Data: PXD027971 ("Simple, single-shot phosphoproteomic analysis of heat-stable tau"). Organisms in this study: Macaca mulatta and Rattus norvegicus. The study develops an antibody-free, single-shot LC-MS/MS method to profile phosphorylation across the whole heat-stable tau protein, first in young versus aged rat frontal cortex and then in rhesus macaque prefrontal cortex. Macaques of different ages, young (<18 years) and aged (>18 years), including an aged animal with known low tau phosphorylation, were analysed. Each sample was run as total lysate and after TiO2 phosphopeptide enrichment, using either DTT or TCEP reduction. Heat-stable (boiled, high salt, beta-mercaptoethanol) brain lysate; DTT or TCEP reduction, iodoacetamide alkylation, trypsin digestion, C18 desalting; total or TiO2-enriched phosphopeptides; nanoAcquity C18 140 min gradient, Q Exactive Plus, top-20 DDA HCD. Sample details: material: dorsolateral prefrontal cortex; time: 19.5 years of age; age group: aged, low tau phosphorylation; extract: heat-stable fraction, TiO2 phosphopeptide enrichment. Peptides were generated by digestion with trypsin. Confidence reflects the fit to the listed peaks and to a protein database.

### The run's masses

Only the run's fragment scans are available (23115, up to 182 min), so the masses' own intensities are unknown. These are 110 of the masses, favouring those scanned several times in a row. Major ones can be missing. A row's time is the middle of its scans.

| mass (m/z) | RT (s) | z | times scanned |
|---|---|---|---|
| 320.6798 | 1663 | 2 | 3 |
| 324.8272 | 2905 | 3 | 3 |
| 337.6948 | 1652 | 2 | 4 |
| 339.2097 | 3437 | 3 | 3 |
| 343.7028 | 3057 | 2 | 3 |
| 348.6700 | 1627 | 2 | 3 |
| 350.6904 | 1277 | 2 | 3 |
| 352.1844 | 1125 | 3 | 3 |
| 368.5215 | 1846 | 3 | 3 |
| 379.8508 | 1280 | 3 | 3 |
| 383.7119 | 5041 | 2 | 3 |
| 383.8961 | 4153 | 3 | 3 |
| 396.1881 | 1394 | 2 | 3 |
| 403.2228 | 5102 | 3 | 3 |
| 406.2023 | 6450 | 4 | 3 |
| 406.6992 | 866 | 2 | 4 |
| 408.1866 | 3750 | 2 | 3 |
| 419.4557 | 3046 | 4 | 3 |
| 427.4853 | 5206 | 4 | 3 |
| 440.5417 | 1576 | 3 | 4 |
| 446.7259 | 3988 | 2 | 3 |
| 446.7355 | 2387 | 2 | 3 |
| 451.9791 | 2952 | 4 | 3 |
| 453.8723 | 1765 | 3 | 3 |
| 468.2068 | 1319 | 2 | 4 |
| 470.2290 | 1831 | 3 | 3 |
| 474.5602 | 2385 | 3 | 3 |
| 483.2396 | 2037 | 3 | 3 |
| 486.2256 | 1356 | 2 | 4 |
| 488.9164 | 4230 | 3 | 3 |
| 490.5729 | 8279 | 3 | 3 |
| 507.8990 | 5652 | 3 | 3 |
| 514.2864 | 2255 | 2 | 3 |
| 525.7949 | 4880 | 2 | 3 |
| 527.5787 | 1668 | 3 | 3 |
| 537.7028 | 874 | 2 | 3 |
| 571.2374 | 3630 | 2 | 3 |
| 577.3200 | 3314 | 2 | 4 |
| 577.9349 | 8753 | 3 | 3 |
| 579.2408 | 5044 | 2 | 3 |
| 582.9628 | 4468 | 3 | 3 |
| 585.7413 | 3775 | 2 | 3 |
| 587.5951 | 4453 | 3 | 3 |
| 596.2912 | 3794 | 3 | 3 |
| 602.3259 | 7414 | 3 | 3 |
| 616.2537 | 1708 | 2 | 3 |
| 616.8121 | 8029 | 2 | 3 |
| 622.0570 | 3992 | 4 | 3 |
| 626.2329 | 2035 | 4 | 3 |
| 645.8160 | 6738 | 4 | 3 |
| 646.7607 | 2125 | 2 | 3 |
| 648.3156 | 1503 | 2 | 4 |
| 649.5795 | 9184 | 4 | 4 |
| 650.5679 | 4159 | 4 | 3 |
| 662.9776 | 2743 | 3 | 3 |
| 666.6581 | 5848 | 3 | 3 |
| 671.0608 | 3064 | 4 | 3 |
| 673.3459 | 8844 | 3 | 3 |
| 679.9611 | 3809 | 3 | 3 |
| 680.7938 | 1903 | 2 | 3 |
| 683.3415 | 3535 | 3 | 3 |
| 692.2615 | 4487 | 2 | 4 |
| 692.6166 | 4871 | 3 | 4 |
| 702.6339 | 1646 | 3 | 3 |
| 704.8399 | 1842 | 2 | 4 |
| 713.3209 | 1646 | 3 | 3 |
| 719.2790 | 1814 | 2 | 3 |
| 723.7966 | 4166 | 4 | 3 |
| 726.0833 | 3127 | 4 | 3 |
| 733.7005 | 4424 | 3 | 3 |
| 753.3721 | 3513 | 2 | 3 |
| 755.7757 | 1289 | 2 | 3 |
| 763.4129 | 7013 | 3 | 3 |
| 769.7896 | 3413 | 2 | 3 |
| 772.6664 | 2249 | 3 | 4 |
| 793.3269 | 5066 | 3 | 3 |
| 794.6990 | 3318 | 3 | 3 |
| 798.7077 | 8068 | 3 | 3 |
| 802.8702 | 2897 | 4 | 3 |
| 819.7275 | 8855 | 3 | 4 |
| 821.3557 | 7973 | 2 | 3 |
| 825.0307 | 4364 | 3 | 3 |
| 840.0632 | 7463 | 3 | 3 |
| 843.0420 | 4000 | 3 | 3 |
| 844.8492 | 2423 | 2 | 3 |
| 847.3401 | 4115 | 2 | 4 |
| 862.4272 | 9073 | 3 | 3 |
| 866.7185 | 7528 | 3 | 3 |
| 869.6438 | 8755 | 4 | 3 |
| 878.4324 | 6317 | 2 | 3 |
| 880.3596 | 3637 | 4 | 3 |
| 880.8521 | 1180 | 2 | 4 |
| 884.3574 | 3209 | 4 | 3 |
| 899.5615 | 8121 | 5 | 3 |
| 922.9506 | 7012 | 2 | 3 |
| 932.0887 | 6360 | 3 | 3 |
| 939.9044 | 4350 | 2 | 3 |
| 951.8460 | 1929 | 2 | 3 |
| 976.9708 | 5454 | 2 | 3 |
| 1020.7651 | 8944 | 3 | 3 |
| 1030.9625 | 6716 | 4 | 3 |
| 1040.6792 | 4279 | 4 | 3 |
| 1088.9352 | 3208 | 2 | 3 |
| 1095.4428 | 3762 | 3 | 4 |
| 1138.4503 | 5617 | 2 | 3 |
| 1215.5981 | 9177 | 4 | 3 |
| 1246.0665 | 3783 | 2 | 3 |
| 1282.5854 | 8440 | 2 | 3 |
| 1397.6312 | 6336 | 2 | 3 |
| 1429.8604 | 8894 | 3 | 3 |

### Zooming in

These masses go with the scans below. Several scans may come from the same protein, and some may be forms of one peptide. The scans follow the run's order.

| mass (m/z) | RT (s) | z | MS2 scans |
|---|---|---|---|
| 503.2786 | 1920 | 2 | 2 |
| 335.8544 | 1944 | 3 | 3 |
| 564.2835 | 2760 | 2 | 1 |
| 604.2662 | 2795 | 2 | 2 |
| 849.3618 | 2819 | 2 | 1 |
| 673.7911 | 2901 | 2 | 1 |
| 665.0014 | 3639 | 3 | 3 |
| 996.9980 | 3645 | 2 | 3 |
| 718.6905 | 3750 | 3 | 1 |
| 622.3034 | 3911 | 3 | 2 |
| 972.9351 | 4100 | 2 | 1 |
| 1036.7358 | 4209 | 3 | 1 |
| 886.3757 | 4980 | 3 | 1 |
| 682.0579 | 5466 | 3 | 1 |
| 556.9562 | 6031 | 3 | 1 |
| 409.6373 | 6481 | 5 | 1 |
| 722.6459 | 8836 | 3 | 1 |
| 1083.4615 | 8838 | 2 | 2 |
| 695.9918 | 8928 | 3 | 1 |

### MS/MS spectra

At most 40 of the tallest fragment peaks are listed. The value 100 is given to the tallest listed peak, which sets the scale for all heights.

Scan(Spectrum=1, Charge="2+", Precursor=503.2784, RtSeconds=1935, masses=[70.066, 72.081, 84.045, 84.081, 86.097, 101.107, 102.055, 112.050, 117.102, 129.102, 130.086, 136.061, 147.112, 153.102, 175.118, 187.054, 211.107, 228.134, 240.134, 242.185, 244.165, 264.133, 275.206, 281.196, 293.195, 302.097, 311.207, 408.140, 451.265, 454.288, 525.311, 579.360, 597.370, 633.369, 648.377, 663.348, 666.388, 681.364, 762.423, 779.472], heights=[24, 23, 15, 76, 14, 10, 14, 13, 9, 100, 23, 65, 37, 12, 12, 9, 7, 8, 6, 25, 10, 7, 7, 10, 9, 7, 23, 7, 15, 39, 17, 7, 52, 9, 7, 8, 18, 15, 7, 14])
Fragment assignments: 147.11 is y1 +K | 275.21 is y2 +K | 597.37 is y5 +PPQ | 242.19 is b2 +KL | 129.10 is y1-H2O | 130.09 is y1-NH3 | 666.39 is y6-H3PO4 | 779.47 is y7-H3PO4 | 311.21 is b3-H3PO4 | 633.37 is b6-H3PO4 | 101.11 is a1 | 454.29 is prec-H3PO4++ | 451.27 is int(PPQK) | 70.07 is Imm-P | 84.05 is Imm-Q-NH3 | 84.08 is Imm-K-NH3 | 86.10 is Imm-L/I
Best match: KLS[+79.9663]PPQKK, 0.99

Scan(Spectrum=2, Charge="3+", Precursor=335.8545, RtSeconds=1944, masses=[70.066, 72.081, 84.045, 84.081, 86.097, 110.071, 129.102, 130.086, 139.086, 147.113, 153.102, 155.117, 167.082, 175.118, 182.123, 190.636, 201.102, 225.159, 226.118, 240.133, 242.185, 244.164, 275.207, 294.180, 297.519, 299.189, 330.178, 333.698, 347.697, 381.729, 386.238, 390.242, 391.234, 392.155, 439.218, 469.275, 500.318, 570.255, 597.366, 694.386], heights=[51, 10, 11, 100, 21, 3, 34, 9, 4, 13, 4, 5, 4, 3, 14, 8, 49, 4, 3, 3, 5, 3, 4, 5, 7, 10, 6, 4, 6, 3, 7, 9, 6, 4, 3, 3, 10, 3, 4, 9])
The same neutral mass as scan 1, in a different charge state and at about the same time. The peaks in common include that scan's b2, y1, y2 and y5.
Fragment assignments: 147.11 is y1 +K | 275.21 is y2 +K | 500.32 is y4 +PQ | 597.37 is y5 +P | 299.19 is y5++ | 242.19 is b2 +KL | 129.10 is y1-H2O | 130.09 is y1-NH3 | 386.24 is y3-NH3 | 333.70 is y6-H3PO4++ | 390.24 is y7-H3PO4++ | 225.16 is b2-NH3 | 392.16 is b3-NH3 | 330.18 is prec-NH3+++ | 70.07 is Imm-P | 84.05 is Imm-Q-NH3 | 84.08 is Imm-K-NH3 | 86.10 is Imm-L/I
Best match: KLS[+79.9663]PPQKK, 0.99

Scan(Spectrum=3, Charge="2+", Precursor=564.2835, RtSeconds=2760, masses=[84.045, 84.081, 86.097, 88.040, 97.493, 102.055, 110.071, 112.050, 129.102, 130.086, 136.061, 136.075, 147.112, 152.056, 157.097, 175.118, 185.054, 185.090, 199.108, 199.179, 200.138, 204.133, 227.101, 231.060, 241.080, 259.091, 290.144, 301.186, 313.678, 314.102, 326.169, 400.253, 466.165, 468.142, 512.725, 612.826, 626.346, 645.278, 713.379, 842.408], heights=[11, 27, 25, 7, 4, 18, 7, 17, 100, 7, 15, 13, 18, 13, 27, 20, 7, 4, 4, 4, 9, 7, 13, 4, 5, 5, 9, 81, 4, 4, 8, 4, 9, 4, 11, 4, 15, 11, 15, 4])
Fragment assignments: 147.11 is y1 +K | 204.13 is y2 +G | 301.19 is y3 +P | 400.25 is y4 +V | 626.35 is y6 +PE | 313.68 is y6++ | 713.38 is y7 +S | 157.10 is b2 +GV | 130.09 is y1-NH3 | 129.10 is a2 | 185.09 is int(SP) | 199.11 is int(PE-CO) | 227.10 is int(PE) | 241.08 is int(EE-H2O) | 259.09 is int(EE) | 326.17 is int(PEV) | 84.05 is Imm-E-H2O | 84.08 is Imm-K-NH3 | 102.06 is Imm-E
Best match: GVEESPEVPGK, 0.99

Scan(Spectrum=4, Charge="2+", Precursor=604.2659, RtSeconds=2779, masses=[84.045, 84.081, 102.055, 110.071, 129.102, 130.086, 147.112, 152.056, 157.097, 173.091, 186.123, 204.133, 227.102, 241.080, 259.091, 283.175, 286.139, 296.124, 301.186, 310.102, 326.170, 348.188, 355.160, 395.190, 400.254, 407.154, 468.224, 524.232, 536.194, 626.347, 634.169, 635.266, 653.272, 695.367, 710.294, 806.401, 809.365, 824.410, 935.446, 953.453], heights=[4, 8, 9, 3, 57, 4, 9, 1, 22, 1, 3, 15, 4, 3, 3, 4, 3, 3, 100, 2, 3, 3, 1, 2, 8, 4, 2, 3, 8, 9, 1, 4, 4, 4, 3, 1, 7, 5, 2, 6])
Compared with scan 3, this peptide measures about 79.96 Da heavier. Recurring here: that scan's b2, y1, y2, y3, y4 and y6.
Fragment assignments: 147.11 is y1 +K | 204.13 is y2 +G | 301.19 is y3 +P | 400.25 is y4 +V | 626.35 is y6 +PE | 157.10 is b2 +GV | 286.14 is b3 +E | 130.09 is y1-NH3 | 186.12 is y2-H2O | 283.18 is y3-H2O | 695.37 is y7-H3PO4 | 348.19 is y7-H3PO4++ | 824.41 is y8-H3PO4 | 953.45 is y9-H3PO4 | 710.29 is b7-H3PO4 | 809.37 is b8-H3PO4 | 129.10 is a2 | 227.10 is int(PE) | 241.08 is int(EE-H2O) | 259.09 is int(EE) | 326.17 is int(PEV) | 84.05 is Imm-E-H2O | 84.08 is Imm-K-NH3 | 102.06 is Imm-E
Best match: GVEES[+79.9663]PEVPGK, 0.99

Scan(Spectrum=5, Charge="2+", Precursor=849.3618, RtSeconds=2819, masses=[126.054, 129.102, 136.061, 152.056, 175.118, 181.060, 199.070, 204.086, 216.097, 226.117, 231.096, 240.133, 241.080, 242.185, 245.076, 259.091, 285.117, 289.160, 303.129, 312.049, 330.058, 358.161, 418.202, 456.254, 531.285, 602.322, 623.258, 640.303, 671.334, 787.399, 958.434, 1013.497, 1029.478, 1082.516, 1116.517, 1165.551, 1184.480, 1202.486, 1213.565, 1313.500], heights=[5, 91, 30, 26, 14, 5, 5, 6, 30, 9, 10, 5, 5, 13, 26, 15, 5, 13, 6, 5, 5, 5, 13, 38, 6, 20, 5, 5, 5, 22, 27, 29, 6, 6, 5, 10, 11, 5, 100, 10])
Fragment assignments: 175.12 is y1 +R | 289.16 is y2 +N | 418.20 is y3 +E | 531.29 is y4 +L | 602.32 is y5 +A | 787.40 is y7 +GQ | 1013.50 is y9 +PE | 216.10 is b2 +SQ | 303.13 is b3 +S | 1082.52 is y10-H3PO4 | 199.07 is b2-NH3 | 285.12 is b3-H2O
Best match: SQSNTS[+79.9663]PEGQALENR, 0.95

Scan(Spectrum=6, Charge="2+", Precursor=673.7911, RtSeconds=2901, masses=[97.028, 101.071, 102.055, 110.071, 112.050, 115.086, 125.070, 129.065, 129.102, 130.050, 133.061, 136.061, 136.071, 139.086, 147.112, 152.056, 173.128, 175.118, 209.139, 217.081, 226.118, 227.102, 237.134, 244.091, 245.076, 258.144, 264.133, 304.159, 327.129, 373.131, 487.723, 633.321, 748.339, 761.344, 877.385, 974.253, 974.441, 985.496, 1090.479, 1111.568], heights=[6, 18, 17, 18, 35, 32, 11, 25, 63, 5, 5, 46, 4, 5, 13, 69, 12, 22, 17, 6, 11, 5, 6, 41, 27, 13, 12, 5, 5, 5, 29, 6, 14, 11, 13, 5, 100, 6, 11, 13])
Fragment assignments: 175.12 is y1 +R | 304.16 is y2 +E | 633.32 is y5 +SEL | 748.34 is y6 +D | 877.39 is y7 +E | 974.44 is y8 +P | 487.72 is y8++ | 129.07 is b2 +GA | 244.09 is b3 +D | 373.13 is b4 +E | 101.07 is a2 | 102.06 is Imm-E
Best match: GADEPEDSELER, 0.99

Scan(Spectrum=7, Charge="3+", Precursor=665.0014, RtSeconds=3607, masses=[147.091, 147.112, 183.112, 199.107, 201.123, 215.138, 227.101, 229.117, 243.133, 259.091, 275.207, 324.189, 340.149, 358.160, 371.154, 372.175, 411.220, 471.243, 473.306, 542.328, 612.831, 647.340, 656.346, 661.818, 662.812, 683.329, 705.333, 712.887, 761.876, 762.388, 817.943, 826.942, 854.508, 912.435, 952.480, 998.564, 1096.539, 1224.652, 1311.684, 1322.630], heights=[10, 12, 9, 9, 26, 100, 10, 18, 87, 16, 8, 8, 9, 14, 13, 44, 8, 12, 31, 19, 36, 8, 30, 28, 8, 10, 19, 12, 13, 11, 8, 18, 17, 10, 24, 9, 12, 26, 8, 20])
Fragment assignments: 147.11 is y1 +K | 275.21 is y2 +K | 473.31 is y4 +PT | 952.48 is y8 | 1096.54 is y10 +GS | 1322.63 is y12 +PE | 661.82 is y12++ | 705.33 is y13++ +S | 761.88 is y14++ +L | 243.13 is b2 +IE | 372.18 is b3 +E | 471.24 is b4 +V | 542.33 is y5-H3PO4 | 854.51 is y8-H3PO4 | 998.56 is y10-H3PO4 | 1224.65 is y12-H3PO4 | 612.83 is y12-H3PO4++ | 1311.68 is y13-H3PO4 | 656.35 is y13-H3PO4++ | 712.89 is y14-H3PO4++ | 826.94 is y16-H3PO4++ | 215.14 is a2 | 183.11 is int(LS-H2O) | 199.11 is int(PT) | 201.12 is int(LS) | 227.10 is int(PE) | 229.12 is int(EV) | 259.09 is int(EE) | 340.15 is int(EEV-H2O) | 358.16 is int(EEV) | 371.15 is int(SPEG)
Best match: IEEVLSPEGSPSKS[+79.9663]PTKK, 0.98

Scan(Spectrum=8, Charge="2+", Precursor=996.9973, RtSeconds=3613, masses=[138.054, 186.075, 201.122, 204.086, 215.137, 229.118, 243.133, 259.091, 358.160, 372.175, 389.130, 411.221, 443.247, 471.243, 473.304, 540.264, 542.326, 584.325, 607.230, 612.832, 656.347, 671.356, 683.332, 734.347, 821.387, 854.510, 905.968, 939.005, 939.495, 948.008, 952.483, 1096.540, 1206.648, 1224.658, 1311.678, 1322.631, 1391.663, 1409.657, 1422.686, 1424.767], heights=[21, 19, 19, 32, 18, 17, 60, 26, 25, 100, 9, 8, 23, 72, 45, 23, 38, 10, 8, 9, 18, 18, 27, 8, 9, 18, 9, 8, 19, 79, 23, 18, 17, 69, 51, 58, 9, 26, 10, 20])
The same neutral mass as scan 7, in a different charge state and at about the same time. Shared peaks include that scan's b2, b3, b4, y4, y8, y10 and y12.
Fragment assignments: 473.30 is y4 | 952.48 is y8 | 1096.54 is y10 +GS | 1322.63 is y12 +PE | 1409.66 is y13 +S | 243.13 is b2 +IE | 372.18 is b3 +E | 471.24 is b4 +V | 584.33 is b5 +L | 671.36 is b6 +S | 542.33 is y5-H3PO4 | 854.51 is y8-H3PO4 | 1224.66 is y12-H3PO4 | 612.83 is y12-H3PO4++ | 1311.68 is y13-H3PO4 | 1391.66 is y13-H2O | 656.35 is y13-H3PO4++ | 1424.77 is y14-H3PO4 | 215.14 is a2 | 443.25 is a4 | 948.01 is prec-H3PO4++ | 201.12 is int(LS) | 229.12 is int(EV) | 259.09 is int(EE) | 358.16 is int(EEV)
Best match: IEEVLSPEGSPSKS[+79.9663]PTKK, 0.95

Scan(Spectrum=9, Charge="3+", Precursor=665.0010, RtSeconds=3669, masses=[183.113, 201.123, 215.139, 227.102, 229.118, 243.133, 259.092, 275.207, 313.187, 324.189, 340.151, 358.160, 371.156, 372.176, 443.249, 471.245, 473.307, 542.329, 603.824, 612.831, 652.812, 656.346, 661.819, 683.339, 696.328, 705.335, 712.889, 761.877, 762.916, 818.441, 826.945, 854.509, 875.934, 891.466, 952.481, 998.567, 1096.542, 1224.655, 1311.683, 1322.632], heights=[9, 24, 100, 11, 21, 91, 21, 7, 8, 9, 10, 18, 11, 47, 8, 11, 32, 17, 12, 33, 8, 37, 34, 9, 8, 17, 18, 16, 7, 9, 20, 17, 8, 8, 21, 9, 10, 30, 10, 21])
Same neutral mass as scan 8, at another charge. Recurring here: that scan's b2, b3, b4, y4, y8, y10 and y12.
Fragment assignments: 275.21 is y2 +KK | 473.31 is y4 +PT | 952.48 is y8 | 1096.54 is y10 +GS | 1322.63 is y12 +PE | 661.82 is y12++ | 705.34 is y13++ +S | 761.88 is y14++ +L | 875.93 is y16++ +EV | 243.13 is b2 +IE | 372.18 is b3 +E | 471.25 is b4 +V | 542.33 is y5-H3PO4 | 854.51 is y8-H3PO4 | 998.57 is y10-H3PO4 | 1224.66 is y12-H3PO4 | 612.83 is y12-H3PO4++ | 652.81 is y12-H2O++ | 1311.68 is y13-H3PO4 | 656.35 is y13-H3PO4++ | 696.33 is y13-H2O++ | 712.89 is y14-H3PO4++ | 826.95 is y16-H3PO4++ | 891.47 is y17-H3PO4++ | 215.14 is a2 | 443.25 is a4 | 183.11 is int(LS-H2O) | 201.12 is int(LS) | 227.10 is int(PE) | 229.12 is int(EV) | 259.09 is int(EE) | 313.19 is int(PSK) | 340.15 is int(EEV-H2O) | 358.16 is int(EEV) | 371.16 is int(SPEG)
Best match: IEEVLSPEGSPSKS[+79.9663]PTKK, 0.95

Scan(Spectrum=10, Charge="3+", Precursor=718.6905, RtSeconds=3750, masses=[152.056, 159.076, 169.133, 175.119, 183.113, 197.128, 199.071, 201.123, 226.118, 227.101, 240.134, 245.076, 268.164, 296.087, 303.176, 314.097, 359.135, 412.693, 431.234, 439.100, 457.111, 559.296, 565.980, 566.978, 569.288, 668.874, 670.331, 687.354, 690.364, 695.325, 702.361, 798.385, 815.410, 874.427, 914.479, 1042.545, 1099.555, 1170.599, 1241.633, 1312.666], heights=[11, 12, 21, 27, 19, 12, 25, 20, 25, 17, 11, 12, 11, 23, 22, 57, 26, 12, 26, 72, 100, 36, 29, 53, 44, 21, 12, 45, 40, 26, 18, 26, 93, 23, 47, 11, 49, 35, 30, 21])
Fragment assignments: 175.12 is y1 +R | 303.18 is y2 +Q | 431.23 is y3 +Q | 559.30 is y4 +Q | 687.35 is y5 +Q | 815.41 is y6 +Q | 914.48 is y7 +V | 1042.55 is y8 +Q | 1099.56 is y9 +G | 1170.60 is y10 +A | 1241.63 is y11 +A | 1312.67 is y12 +A | 245.08 is b2 +ED | 670.33 is y5-NH3 | 798.39 is y6-NH3 | 314.10 is b3-H2O | 159.08 is int(SA) | 169.13 is int(PV-CO) | 197.13 is int(PV) | 268.16 is int(APV)
Best match: EDSAPVATAAAAGQVQQQQQR, 0.99

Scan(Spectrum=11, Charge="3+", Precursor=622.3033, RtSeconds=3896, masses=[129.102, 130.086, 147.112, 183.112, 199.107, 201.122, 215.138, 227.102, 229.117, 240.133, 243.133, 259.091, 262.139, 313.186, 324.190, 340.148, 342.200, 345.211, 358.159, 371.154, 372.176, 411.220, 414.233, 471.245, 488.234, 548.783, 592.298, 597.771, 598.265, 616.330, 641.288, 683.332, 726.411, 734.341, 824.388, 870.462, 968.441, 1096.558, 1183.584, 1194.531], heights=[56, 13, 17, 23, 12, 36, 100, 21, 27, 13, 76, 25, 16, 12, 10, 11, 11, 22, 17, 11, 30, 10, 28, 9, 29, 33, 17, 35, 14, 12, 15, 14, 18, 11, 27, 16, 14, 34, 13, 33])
Compared with scan 8, the neutral mass is about 128.09 Da lighter. Shared peaks include scan 8's b2, b3 and b4. Moved by the same mass: that scan's y4 to 345.21 (y3 here), y8 to 824.39 (y7 here), y10 to 968.44 (y9 here), y12 to 1194.53 (y11 here).
Fragment assignments: 147.11 is y1 +K | 345.21 is y3 +PT | 824.39 is y7 | 968.44 is y9 +GS | 1194.53 is y11 +PE | 597.77 is y11++ | 641.29 is y12++ +S | 243.13 is b2 +IE | 372.18 is b3 +E | 471.25 is b4 +V | 129.10 is y1-H2O | 130.09 is y1-NH3 | 414.23 is y4-H3PO4 | 726.41 is y7-H3PO4 | 870.46 is y9-H3PO4 | 1096.56 is y11-H3PO4 | 548.78 is y11-H3PO4++ | 1183.58 is y12-H3PO4 | 592.30 is y12-H3PO4++ | 215.14 is a2 | 183.11 is int(LS-H2O) | 199.11 is int(PT) | 201.12 is int(LS) | 227.10 is int(PE) | 229.12 is int(EV) | 259.09 is int(EE) | 313.19 is int(PSK) | 324.19 is int(EVL-H2O) | 340.15 is int(EEV-H2O) | 342.20 is int(EVL) | 358.16 is int(EEV) | 371.15 is int(SPEG)
Best match: IEEVLSPEGSPSKS[+79.9663]PTK, 0.95

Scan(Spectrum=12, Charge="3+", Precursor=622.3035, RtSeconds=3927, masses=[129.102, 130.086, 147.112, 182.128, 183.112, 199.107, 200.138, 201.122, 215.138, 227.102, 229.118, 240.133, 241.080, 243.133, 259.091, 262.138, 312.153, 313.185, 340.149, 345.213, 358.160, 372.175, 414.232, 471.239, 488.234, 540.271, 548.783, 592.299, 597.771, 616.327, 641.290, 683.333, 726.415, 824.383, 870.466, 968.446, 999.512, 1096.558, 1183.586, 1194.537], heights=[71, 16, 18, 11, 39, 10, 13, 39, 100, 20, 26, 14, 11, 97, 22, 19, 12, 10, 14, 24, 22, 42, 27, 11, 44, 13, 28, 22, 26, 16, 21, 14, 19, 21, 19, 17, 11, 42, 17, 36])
Same precursor as scan 11. Recurring here: that scan's b4, y1, y3, y7, y9, y11, y11++ and y12++.
Fragment assignments: 147.11 is y1 +K | 345.21 is y3 +PT | 824.38 is y7 | 968.45 is y9 +GS | 1194.54 is y11 +PE | 597.77 is y11++ | 641.29 is y12++ +S | 243.13 is b2 +IE | 372.18 is b3 +E | 471.24 is b4 +V | 129.10 is y1-H2O | 130.09 is y1-NH3 | 414.23 is y4-H3PO4 | 726.42 is y7-H3PO4 | 870.47 is y9-H3PO4 | 999.51 is y10-H3PO4 | 1096.56 is y11-H3PO4 | 548.78 is y11-H3PO4++ | 1183.59 is y12-H3PO4 | 592.30 is y12-H3PO4++ | 215.14 is a2 | 183.11 is int(LS-H2O) | 199.11 is int(PT) | 201.12 is int(LS) | 227.10 is int(PE) | 229.12 is int(EV) | 241.08 is int(EE-H2O) | 259.09 is int(EE) | 313.19 is int(PSK) | 340.15 is int(EEV-H2O) | 358.16 is int(EEV)
Best match: IEEVLSPEGSPSKS[+79.9663]PTK, 0.95

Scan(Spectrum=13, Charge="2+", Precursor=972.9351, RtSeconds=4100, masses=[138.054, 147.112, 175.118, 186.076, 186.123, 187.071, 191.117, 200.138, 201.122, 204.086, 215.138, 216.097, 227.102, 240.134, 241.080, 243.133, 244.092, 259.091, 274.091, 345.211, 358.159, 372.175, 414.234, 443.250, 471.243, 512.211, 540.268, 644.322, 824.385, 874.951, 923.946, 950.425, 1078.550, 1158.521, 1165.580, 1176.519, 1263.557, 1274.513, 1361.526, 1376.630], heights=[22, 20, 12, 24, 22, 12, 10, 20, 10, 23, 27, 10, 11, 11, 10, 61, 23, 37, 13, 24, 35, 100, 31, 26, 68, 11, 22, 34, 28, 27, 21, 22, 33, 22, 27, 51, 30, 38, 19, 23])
Compared with scan 12, the neutral mass is about 79.97 Da heavier. The peaks in common include that scan's b2, b3, b4, y1, y3 and y7. Moved by the same mass: that scan's y11 to 1274.51.
Fragment assignments: 147.11 is y1 +K | 345.21 is y3 +PT | 512.21 is y4 +S[+79.9663] | 824.39 is y7 +PSK | 1274.51 is y11 | 1361.53 is y12 +S | 243.13 is b2 +IE | 372.18 is b3 +E | 471.24 is b4 +V | 414.23 is y4-H3PO4 | 950.43 is y9-H3PO4 | 1176.52 is y11-H3PO4 | 1263.56 is y12-H3PO4 | 1376.63 is y13-H3PO4 | 215.14 is a2 | 443.25 is a4 | 923.95 is prec-H3PO4++ | 187.07 is int(EG) | 201.12 is int(LS) | 227.10 is int(PE) | 241.08 is int(EE-H2O) | 259.09 is int(EE) | 358.16 is int(EEV)
Best match: IEEVLSPEGS[+79.9663]PSKS[+79.9663]PTK, 0.95

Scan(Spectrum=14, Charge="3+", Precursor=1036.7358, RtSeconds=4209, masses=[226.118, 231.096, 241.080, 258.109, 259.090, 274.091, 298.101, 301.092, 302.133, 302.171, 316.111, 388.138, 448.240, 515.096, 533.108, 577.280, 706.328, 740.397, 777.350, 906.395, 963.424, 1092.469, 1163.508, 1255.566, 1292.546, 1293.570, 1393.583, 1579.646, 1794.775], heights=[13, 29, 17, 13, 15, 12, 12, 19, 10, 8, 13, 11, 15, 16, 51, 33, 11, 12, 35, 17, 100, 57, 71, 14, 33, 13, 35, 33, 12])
Fragment assignments: none made
Best match: unassigned

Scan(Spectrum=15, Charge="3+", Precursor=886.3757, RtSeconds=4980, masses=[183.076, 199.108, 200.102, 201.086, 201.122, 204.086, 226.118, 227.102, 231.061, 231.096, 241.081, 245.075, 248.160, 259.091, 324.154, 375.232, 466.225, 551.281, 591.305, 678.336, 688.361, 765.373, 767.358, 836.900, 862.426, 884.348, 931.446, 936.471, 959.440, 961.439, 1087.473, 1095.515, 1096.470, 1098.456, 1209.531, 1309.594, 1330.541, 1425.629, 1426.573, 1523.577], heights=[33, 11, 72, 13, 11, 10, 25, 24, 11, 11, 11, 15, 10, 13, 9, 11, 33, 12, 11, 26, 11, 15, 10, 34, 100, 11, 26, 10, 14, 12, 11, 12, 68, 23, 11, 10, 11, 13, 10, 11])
Fragment assignments: 375.23 is y3 +TVR | 591.31 is y5 +SE | 678.34 is y6 +S | 765.37 is y7 +S | 862.43 is y8 +P | 1523.58 is y13 | 200.10 is b2 +AQ | 931.45 is y9-H3PO4 | 466.23 is y9-H3PO4++ | 1209.53 is y11-H3PO4 | 1096.47 is y20-H3PO4++ | 183.08 is b2-NH3 | 199.11 is int(PE-CO) | 201.12 is int(TV) | 226.12 is int(QP) | 227.10 is int(PE) | 231.10 is int(ET) | 245.08 is int(ED) | 324.15 is int(PPE) | 551.28 is int(PPELN)
Best match: AQPAPPELNSESEDYS[+79.9663]PSSSETVR, 0.90

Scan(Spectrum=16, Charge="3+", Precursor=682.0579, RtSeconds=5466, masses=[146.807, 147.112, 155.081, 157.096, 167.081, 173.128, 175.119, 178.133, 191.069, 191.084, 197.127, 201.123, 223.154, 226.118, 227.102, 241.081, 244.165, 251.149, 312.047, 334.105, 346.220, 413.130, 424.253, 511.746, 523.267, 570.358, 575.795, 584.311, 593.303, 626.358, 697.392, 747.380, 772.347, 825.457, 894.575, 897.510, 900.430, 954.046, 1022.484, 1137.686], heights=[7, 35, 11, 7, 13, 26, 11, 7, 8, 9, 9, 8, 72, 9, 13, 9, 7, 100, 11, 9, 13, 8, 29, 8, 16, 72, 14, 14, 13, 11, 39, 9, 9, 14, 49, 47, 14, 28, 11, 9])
Fragment assignments: 147.11 is y1 +K | 570.36 is y5 | 894.58 is y8 +PVK | 1137.69 is y10 +DK | 897.51 is y16++ | 954.05 is y17++ +L | 251.15 is b2 +HL | 1022.48 is b9 | 511.75 is b9++ | 575.80 is b10++ +K | 346.22 is b3-H2O | 223.15 is a2 | 197.13 is int(PV) | 424.25 is int(KPPT)
Best match: HLLDDKGQDKPVKPPTKK, 0.90

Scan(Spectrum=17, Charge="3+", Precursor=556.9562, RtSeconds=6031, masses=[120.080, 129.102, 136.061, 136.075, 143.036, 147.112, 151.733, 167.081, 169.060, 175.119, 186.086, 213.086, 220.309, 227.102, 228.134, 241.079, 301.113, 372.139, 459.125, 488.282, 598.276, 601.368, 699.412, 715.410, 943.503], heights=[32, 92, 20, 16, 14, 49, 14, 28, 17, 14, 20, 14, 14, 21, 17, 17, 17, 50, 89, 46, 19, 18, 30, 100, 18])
Fragment assignments: 147.11 is y1 +K | 488.28 is y4 +NNI | 601.37 is y5 +L | 715.41 is y6 +N | 943.50 is y8 +EV | 186.09 is b2 +AN | 301.11 is b3 +D | 598.28 is b6 +PSL | 129.10 is y1-H2O | 169.06 is b2-NH3
Best match: ANDPSLQEVNLNNIK, 0.99

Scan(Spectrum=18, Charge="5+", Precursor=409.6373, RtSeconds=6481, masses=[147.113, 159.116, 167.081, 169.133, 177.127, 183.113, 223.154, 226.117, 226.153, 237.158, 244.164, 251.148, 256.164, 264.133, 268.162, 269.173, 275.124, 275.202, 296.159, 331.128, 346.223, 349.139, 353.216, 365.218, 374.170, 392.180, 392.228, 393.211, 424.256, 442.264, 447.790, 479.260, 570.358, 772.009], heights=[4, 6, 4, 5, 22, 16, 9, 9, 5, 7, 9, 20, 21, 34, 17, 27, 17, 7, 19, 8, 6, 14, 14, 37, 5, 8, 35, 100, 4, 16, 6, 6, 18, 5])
The same neutral mass as scan 16, at another charge, but 17 min later. Shared peaks include scan 16's b2, y1 and y5.
Fragment assignments: 147.11 is y1 +K | 237.16 is y4++ +PTK | 570.36 is y5 +P | 447.79 is y8++ +PVK | 251.15 is b2 +HL | 479.26 is b4 +LD | 346.22 is b3-H2O | 223.15 is a2
Best match: HLLDDKGQDKPVKPPTKK, 0.90

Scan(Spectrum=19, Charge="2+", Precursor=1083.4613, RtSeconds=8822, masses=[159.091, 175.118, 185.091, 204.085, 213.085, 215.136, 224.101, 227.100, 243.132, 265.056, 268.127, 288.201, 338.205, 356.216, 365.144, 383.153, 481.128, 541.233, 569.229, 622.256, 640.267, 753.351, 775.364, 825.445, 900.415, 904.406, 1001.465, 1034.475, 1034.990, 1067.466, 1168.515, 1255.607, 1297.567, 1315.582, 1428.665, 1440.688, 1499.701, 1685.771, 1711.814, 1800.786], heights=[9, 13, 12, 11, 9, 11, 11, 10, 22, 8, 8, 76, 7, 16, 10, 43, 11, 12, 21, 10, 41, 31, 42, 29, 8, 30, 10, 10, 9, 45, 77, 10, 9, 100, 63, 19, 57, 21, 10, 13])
Fragment assignments: 175.12 is y1 +R | 288.20 is y2 +I | 775.36 is y7 | 904.41 is y8 +E | 1067.47 is y9 +Y | 1168.52 is y10 +T | 1315.58 is y11 +F | 1428.67 is y12 +L | 1499.70 is y13 +A | 1685.77 is y14 +W | 265.06 is b2 +S[+79.9663]P | 481.13 is b4 +TD | 1297.57 is y11-H2O | 268.13 is b3-H3PO4 | 383.15 is b4-H3PO4 | 569.23 is b5-H3PO4 | 640.27 is b6-H3PO4 | 753.35 is b7-H3PO4 | 900.42 is b8-H3PO4 | 1001.47 is b9-H3PO4 | 1034.48 is prec-H3PO4++ | 159.09 is Imm-W
Best match: S[+79.9663]PTDWALFTYEGNSNDIR, 0.95

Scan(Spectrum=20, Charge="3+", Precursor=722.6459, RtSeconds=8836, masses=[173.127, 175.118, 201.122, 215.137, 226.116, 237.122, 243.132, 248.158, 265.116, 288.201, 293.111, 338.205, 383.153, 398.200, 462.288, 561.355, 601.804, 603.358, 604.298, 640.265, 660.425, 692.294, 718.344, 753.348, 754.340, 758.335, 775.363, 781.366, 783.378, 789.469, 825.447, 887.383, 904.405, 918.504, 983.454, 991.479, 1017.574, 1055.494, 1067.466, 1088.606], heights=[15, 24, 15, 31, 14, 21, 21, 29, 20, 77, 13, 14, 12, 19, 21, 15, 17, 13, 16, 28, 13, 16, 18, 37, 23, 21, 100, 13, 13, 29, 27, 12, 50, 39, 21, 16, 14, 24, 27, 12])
The same neutral mass as scan 19, at another charge and at about the same time. Shared peaks include that scan's y1, y2, y7, y8 and y9.
Fragment assignments: 175.12 is y1 +R | 288.20 is y2 +I | 604.30 is y5 +SND | 718.34 is y6 +N | 775.36 is y7 +G | 904.41 is y8 +E | 1067.47 is y9 +Y | 758.34 is y7-NH3 | 887.38 is y8-NH3 | 383.15 is b4-H3PO4 | 640.27 is b6-H3PO4 | 753.35 is b7-H3PO4 | 237.12 is int(TY-CO) | 265.12 is int(TY) | 293.11 is int(YE)
Best match: S[+79.9663]PTDWALFTYEGNSNDIR, 0.90; or SPT[+79.9663]DWALFTYEGNSNDIR, 0.05

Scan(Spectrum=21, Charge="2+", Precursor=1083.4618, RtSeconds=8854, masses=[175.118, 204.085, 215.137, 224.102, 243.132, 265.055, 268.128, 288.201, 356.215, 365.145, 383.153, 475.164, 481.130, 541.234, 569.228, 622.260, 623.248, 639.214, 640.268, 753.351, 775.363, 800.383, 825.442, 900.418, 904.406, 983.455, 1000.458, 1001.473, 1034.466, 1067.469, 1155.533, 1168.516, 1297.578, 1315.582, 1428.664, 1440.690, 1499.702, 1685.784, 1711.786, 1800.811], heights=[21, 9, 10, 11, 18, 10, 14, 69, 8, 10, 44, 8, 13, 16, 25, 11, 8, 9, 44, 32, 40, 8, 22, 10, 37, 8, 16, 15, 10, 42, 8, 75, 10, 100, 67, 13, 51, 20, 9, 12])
Same precursor as scan 19. Recurring here: that scan's y7, y8, y9, y10, y11, y12, y13 and y14.
Fragment assignments: 175.12 is y1 +R | 288.20 is y2 +I | 775.36 is y7 | 904.41 is y8 +E | 1067.47 is y9 +Y | 1168.52 is y10 +T | 1315.58 is y11 +F | 1428.66 is y12 +L | 1499.70 is y13 +A | 1685.78 is y14 +W | 1800.81 is y15 +D | 265.06 is b2 +S[+79.9663]P | 481.13 is b4 +TD | 1297.58 is y11-H2O | 268.13 is b3-H3PO4 | 383.15 is b4-H3PO4 | 569.23 is b5-H3PO4 | 640.27 is b6-H3PO4 | 753.35 is b7-H3PO4 | 900.42 is b8-H3PO4 | 1001.47 is b9-H3PO4 | 1034.47 is prec-H3PO4++
Best match: S[+79.9663]PTDWALFTYEGNSNDIR, 0.98

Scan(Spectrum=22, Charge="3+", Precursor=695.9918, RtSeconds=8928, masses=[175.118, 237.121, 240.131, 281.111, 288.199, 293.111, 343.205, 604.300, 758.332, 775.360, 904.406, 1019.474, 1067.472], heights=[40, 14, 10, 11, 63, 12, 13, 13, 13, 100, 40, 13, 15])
Compared with scan 19, the neutral mass is about 79.95 Da lighter. Recurring here: that scan's y1, y2, y7, y8 and y9.
Fragment assignments: 175.12 is y1 +R | 288.20 is y2 +I | 604.30 is y5 +SND | 775.36 is y7 +GN | 904.41 is y8 +E | 1067.47 is y9 +Y | 1019.47 is b9 | 758.33 is y7-NH3 | 293.11 is int(YE)
Best match: SPTDWALFTYEGNSNDIR, 0.90

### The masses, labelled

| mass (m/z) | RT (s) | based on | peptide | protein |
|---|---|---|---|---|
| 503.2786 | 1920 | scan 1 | KLS[+79.9663]PPQKK | PPP1R14C |
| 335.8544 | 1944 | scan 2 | KLS[+79.9663]PPQKK | PPP1R14C |
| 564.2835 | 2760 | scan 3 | GVEESPEVPGK | PRRT2 |
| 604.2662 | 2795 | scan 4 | GVEES[+79.9663]PEVPGK | PRRT2 |
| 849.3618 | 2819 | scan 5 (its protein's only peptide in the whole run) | SQSNTS[+79.9663]PEGQALENR | SH3BP5 (rests on one peptide) |
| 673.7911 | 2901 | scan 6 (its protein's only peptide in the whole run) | GADEPEDSELER | LMTK3 (rests on one peptide) |
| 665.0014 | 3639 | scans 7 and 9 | IEEVLSPEGSPSKS[+79.9663]PTKK | Class II aldolase/adducin N-terminal domain-containing protein (A0A8J8XTH3) |
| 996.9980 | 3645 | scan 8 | IEEVLSPEGSPSKS[+79.9663]PTKK | Class II aldolase/adducin N-terminal domain-containing protein (A0A8J8XTH3) |
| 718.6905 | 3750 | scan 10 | EDSAPVATAAAAGQVQQQQQR | PPP1R14C |
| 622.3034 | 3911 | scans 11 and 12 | IEEVLSPEGSPSKS[+79.9663]PTK | Class II aldolase/adducin N-terminal domain-containing protein (A0A8J8XTH3) |
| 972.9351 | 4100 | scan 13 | IEEVLSPEGS[+79.9663]PSKS[+79.9663]PTK | Class II aldolase/adducin N-terminal domain-containing protein (A0A8J8XTH3) |
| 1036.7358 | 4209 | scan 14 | unlabelled | - |
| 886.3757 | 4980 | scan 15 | AQPAPPELNSESEDYS[+79.9663]PSSSETVR | Serine/threonine-protein kinase DCLK1 (A0A8J8YF46) |
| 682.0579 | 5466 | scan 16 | HLLDDKGQDKPVKPPTKK | CAST |
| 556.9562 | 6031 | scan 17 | ANDPSLQEVNLNNIK | TMOD2 |
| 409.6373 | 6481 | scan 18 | HLLDDKGQDKPVKPPTKK | CAST |
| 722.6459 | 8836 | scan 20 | S[+79.9663]PTDWALFTYEGNSNDIR (site uncertain) | DBNL |
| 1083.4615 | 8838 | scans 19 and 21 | S[+79.9663]PTDWALFTYEGNSNDIR | DBNL |
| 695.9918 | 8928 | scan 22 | SPTDWALFTYEGNSNDIR | DBNL |

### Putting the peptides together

- Scans 1, 2 and 10: 2 peptides of Protein phosphatase 1 regulatory subunit 14 (PPP1R14C, F7H817). These scans cover residues 45-65 and 156-163 of its 165 residues.
- Scans 7, 8, 9, 11, 12 and 13: 2 peptides of Class II aldolase/adducin N-terminal domain-containing protein (EGK_20056, A0A8J8XTH3). These scans cover residues 668-685 of its 706 residues.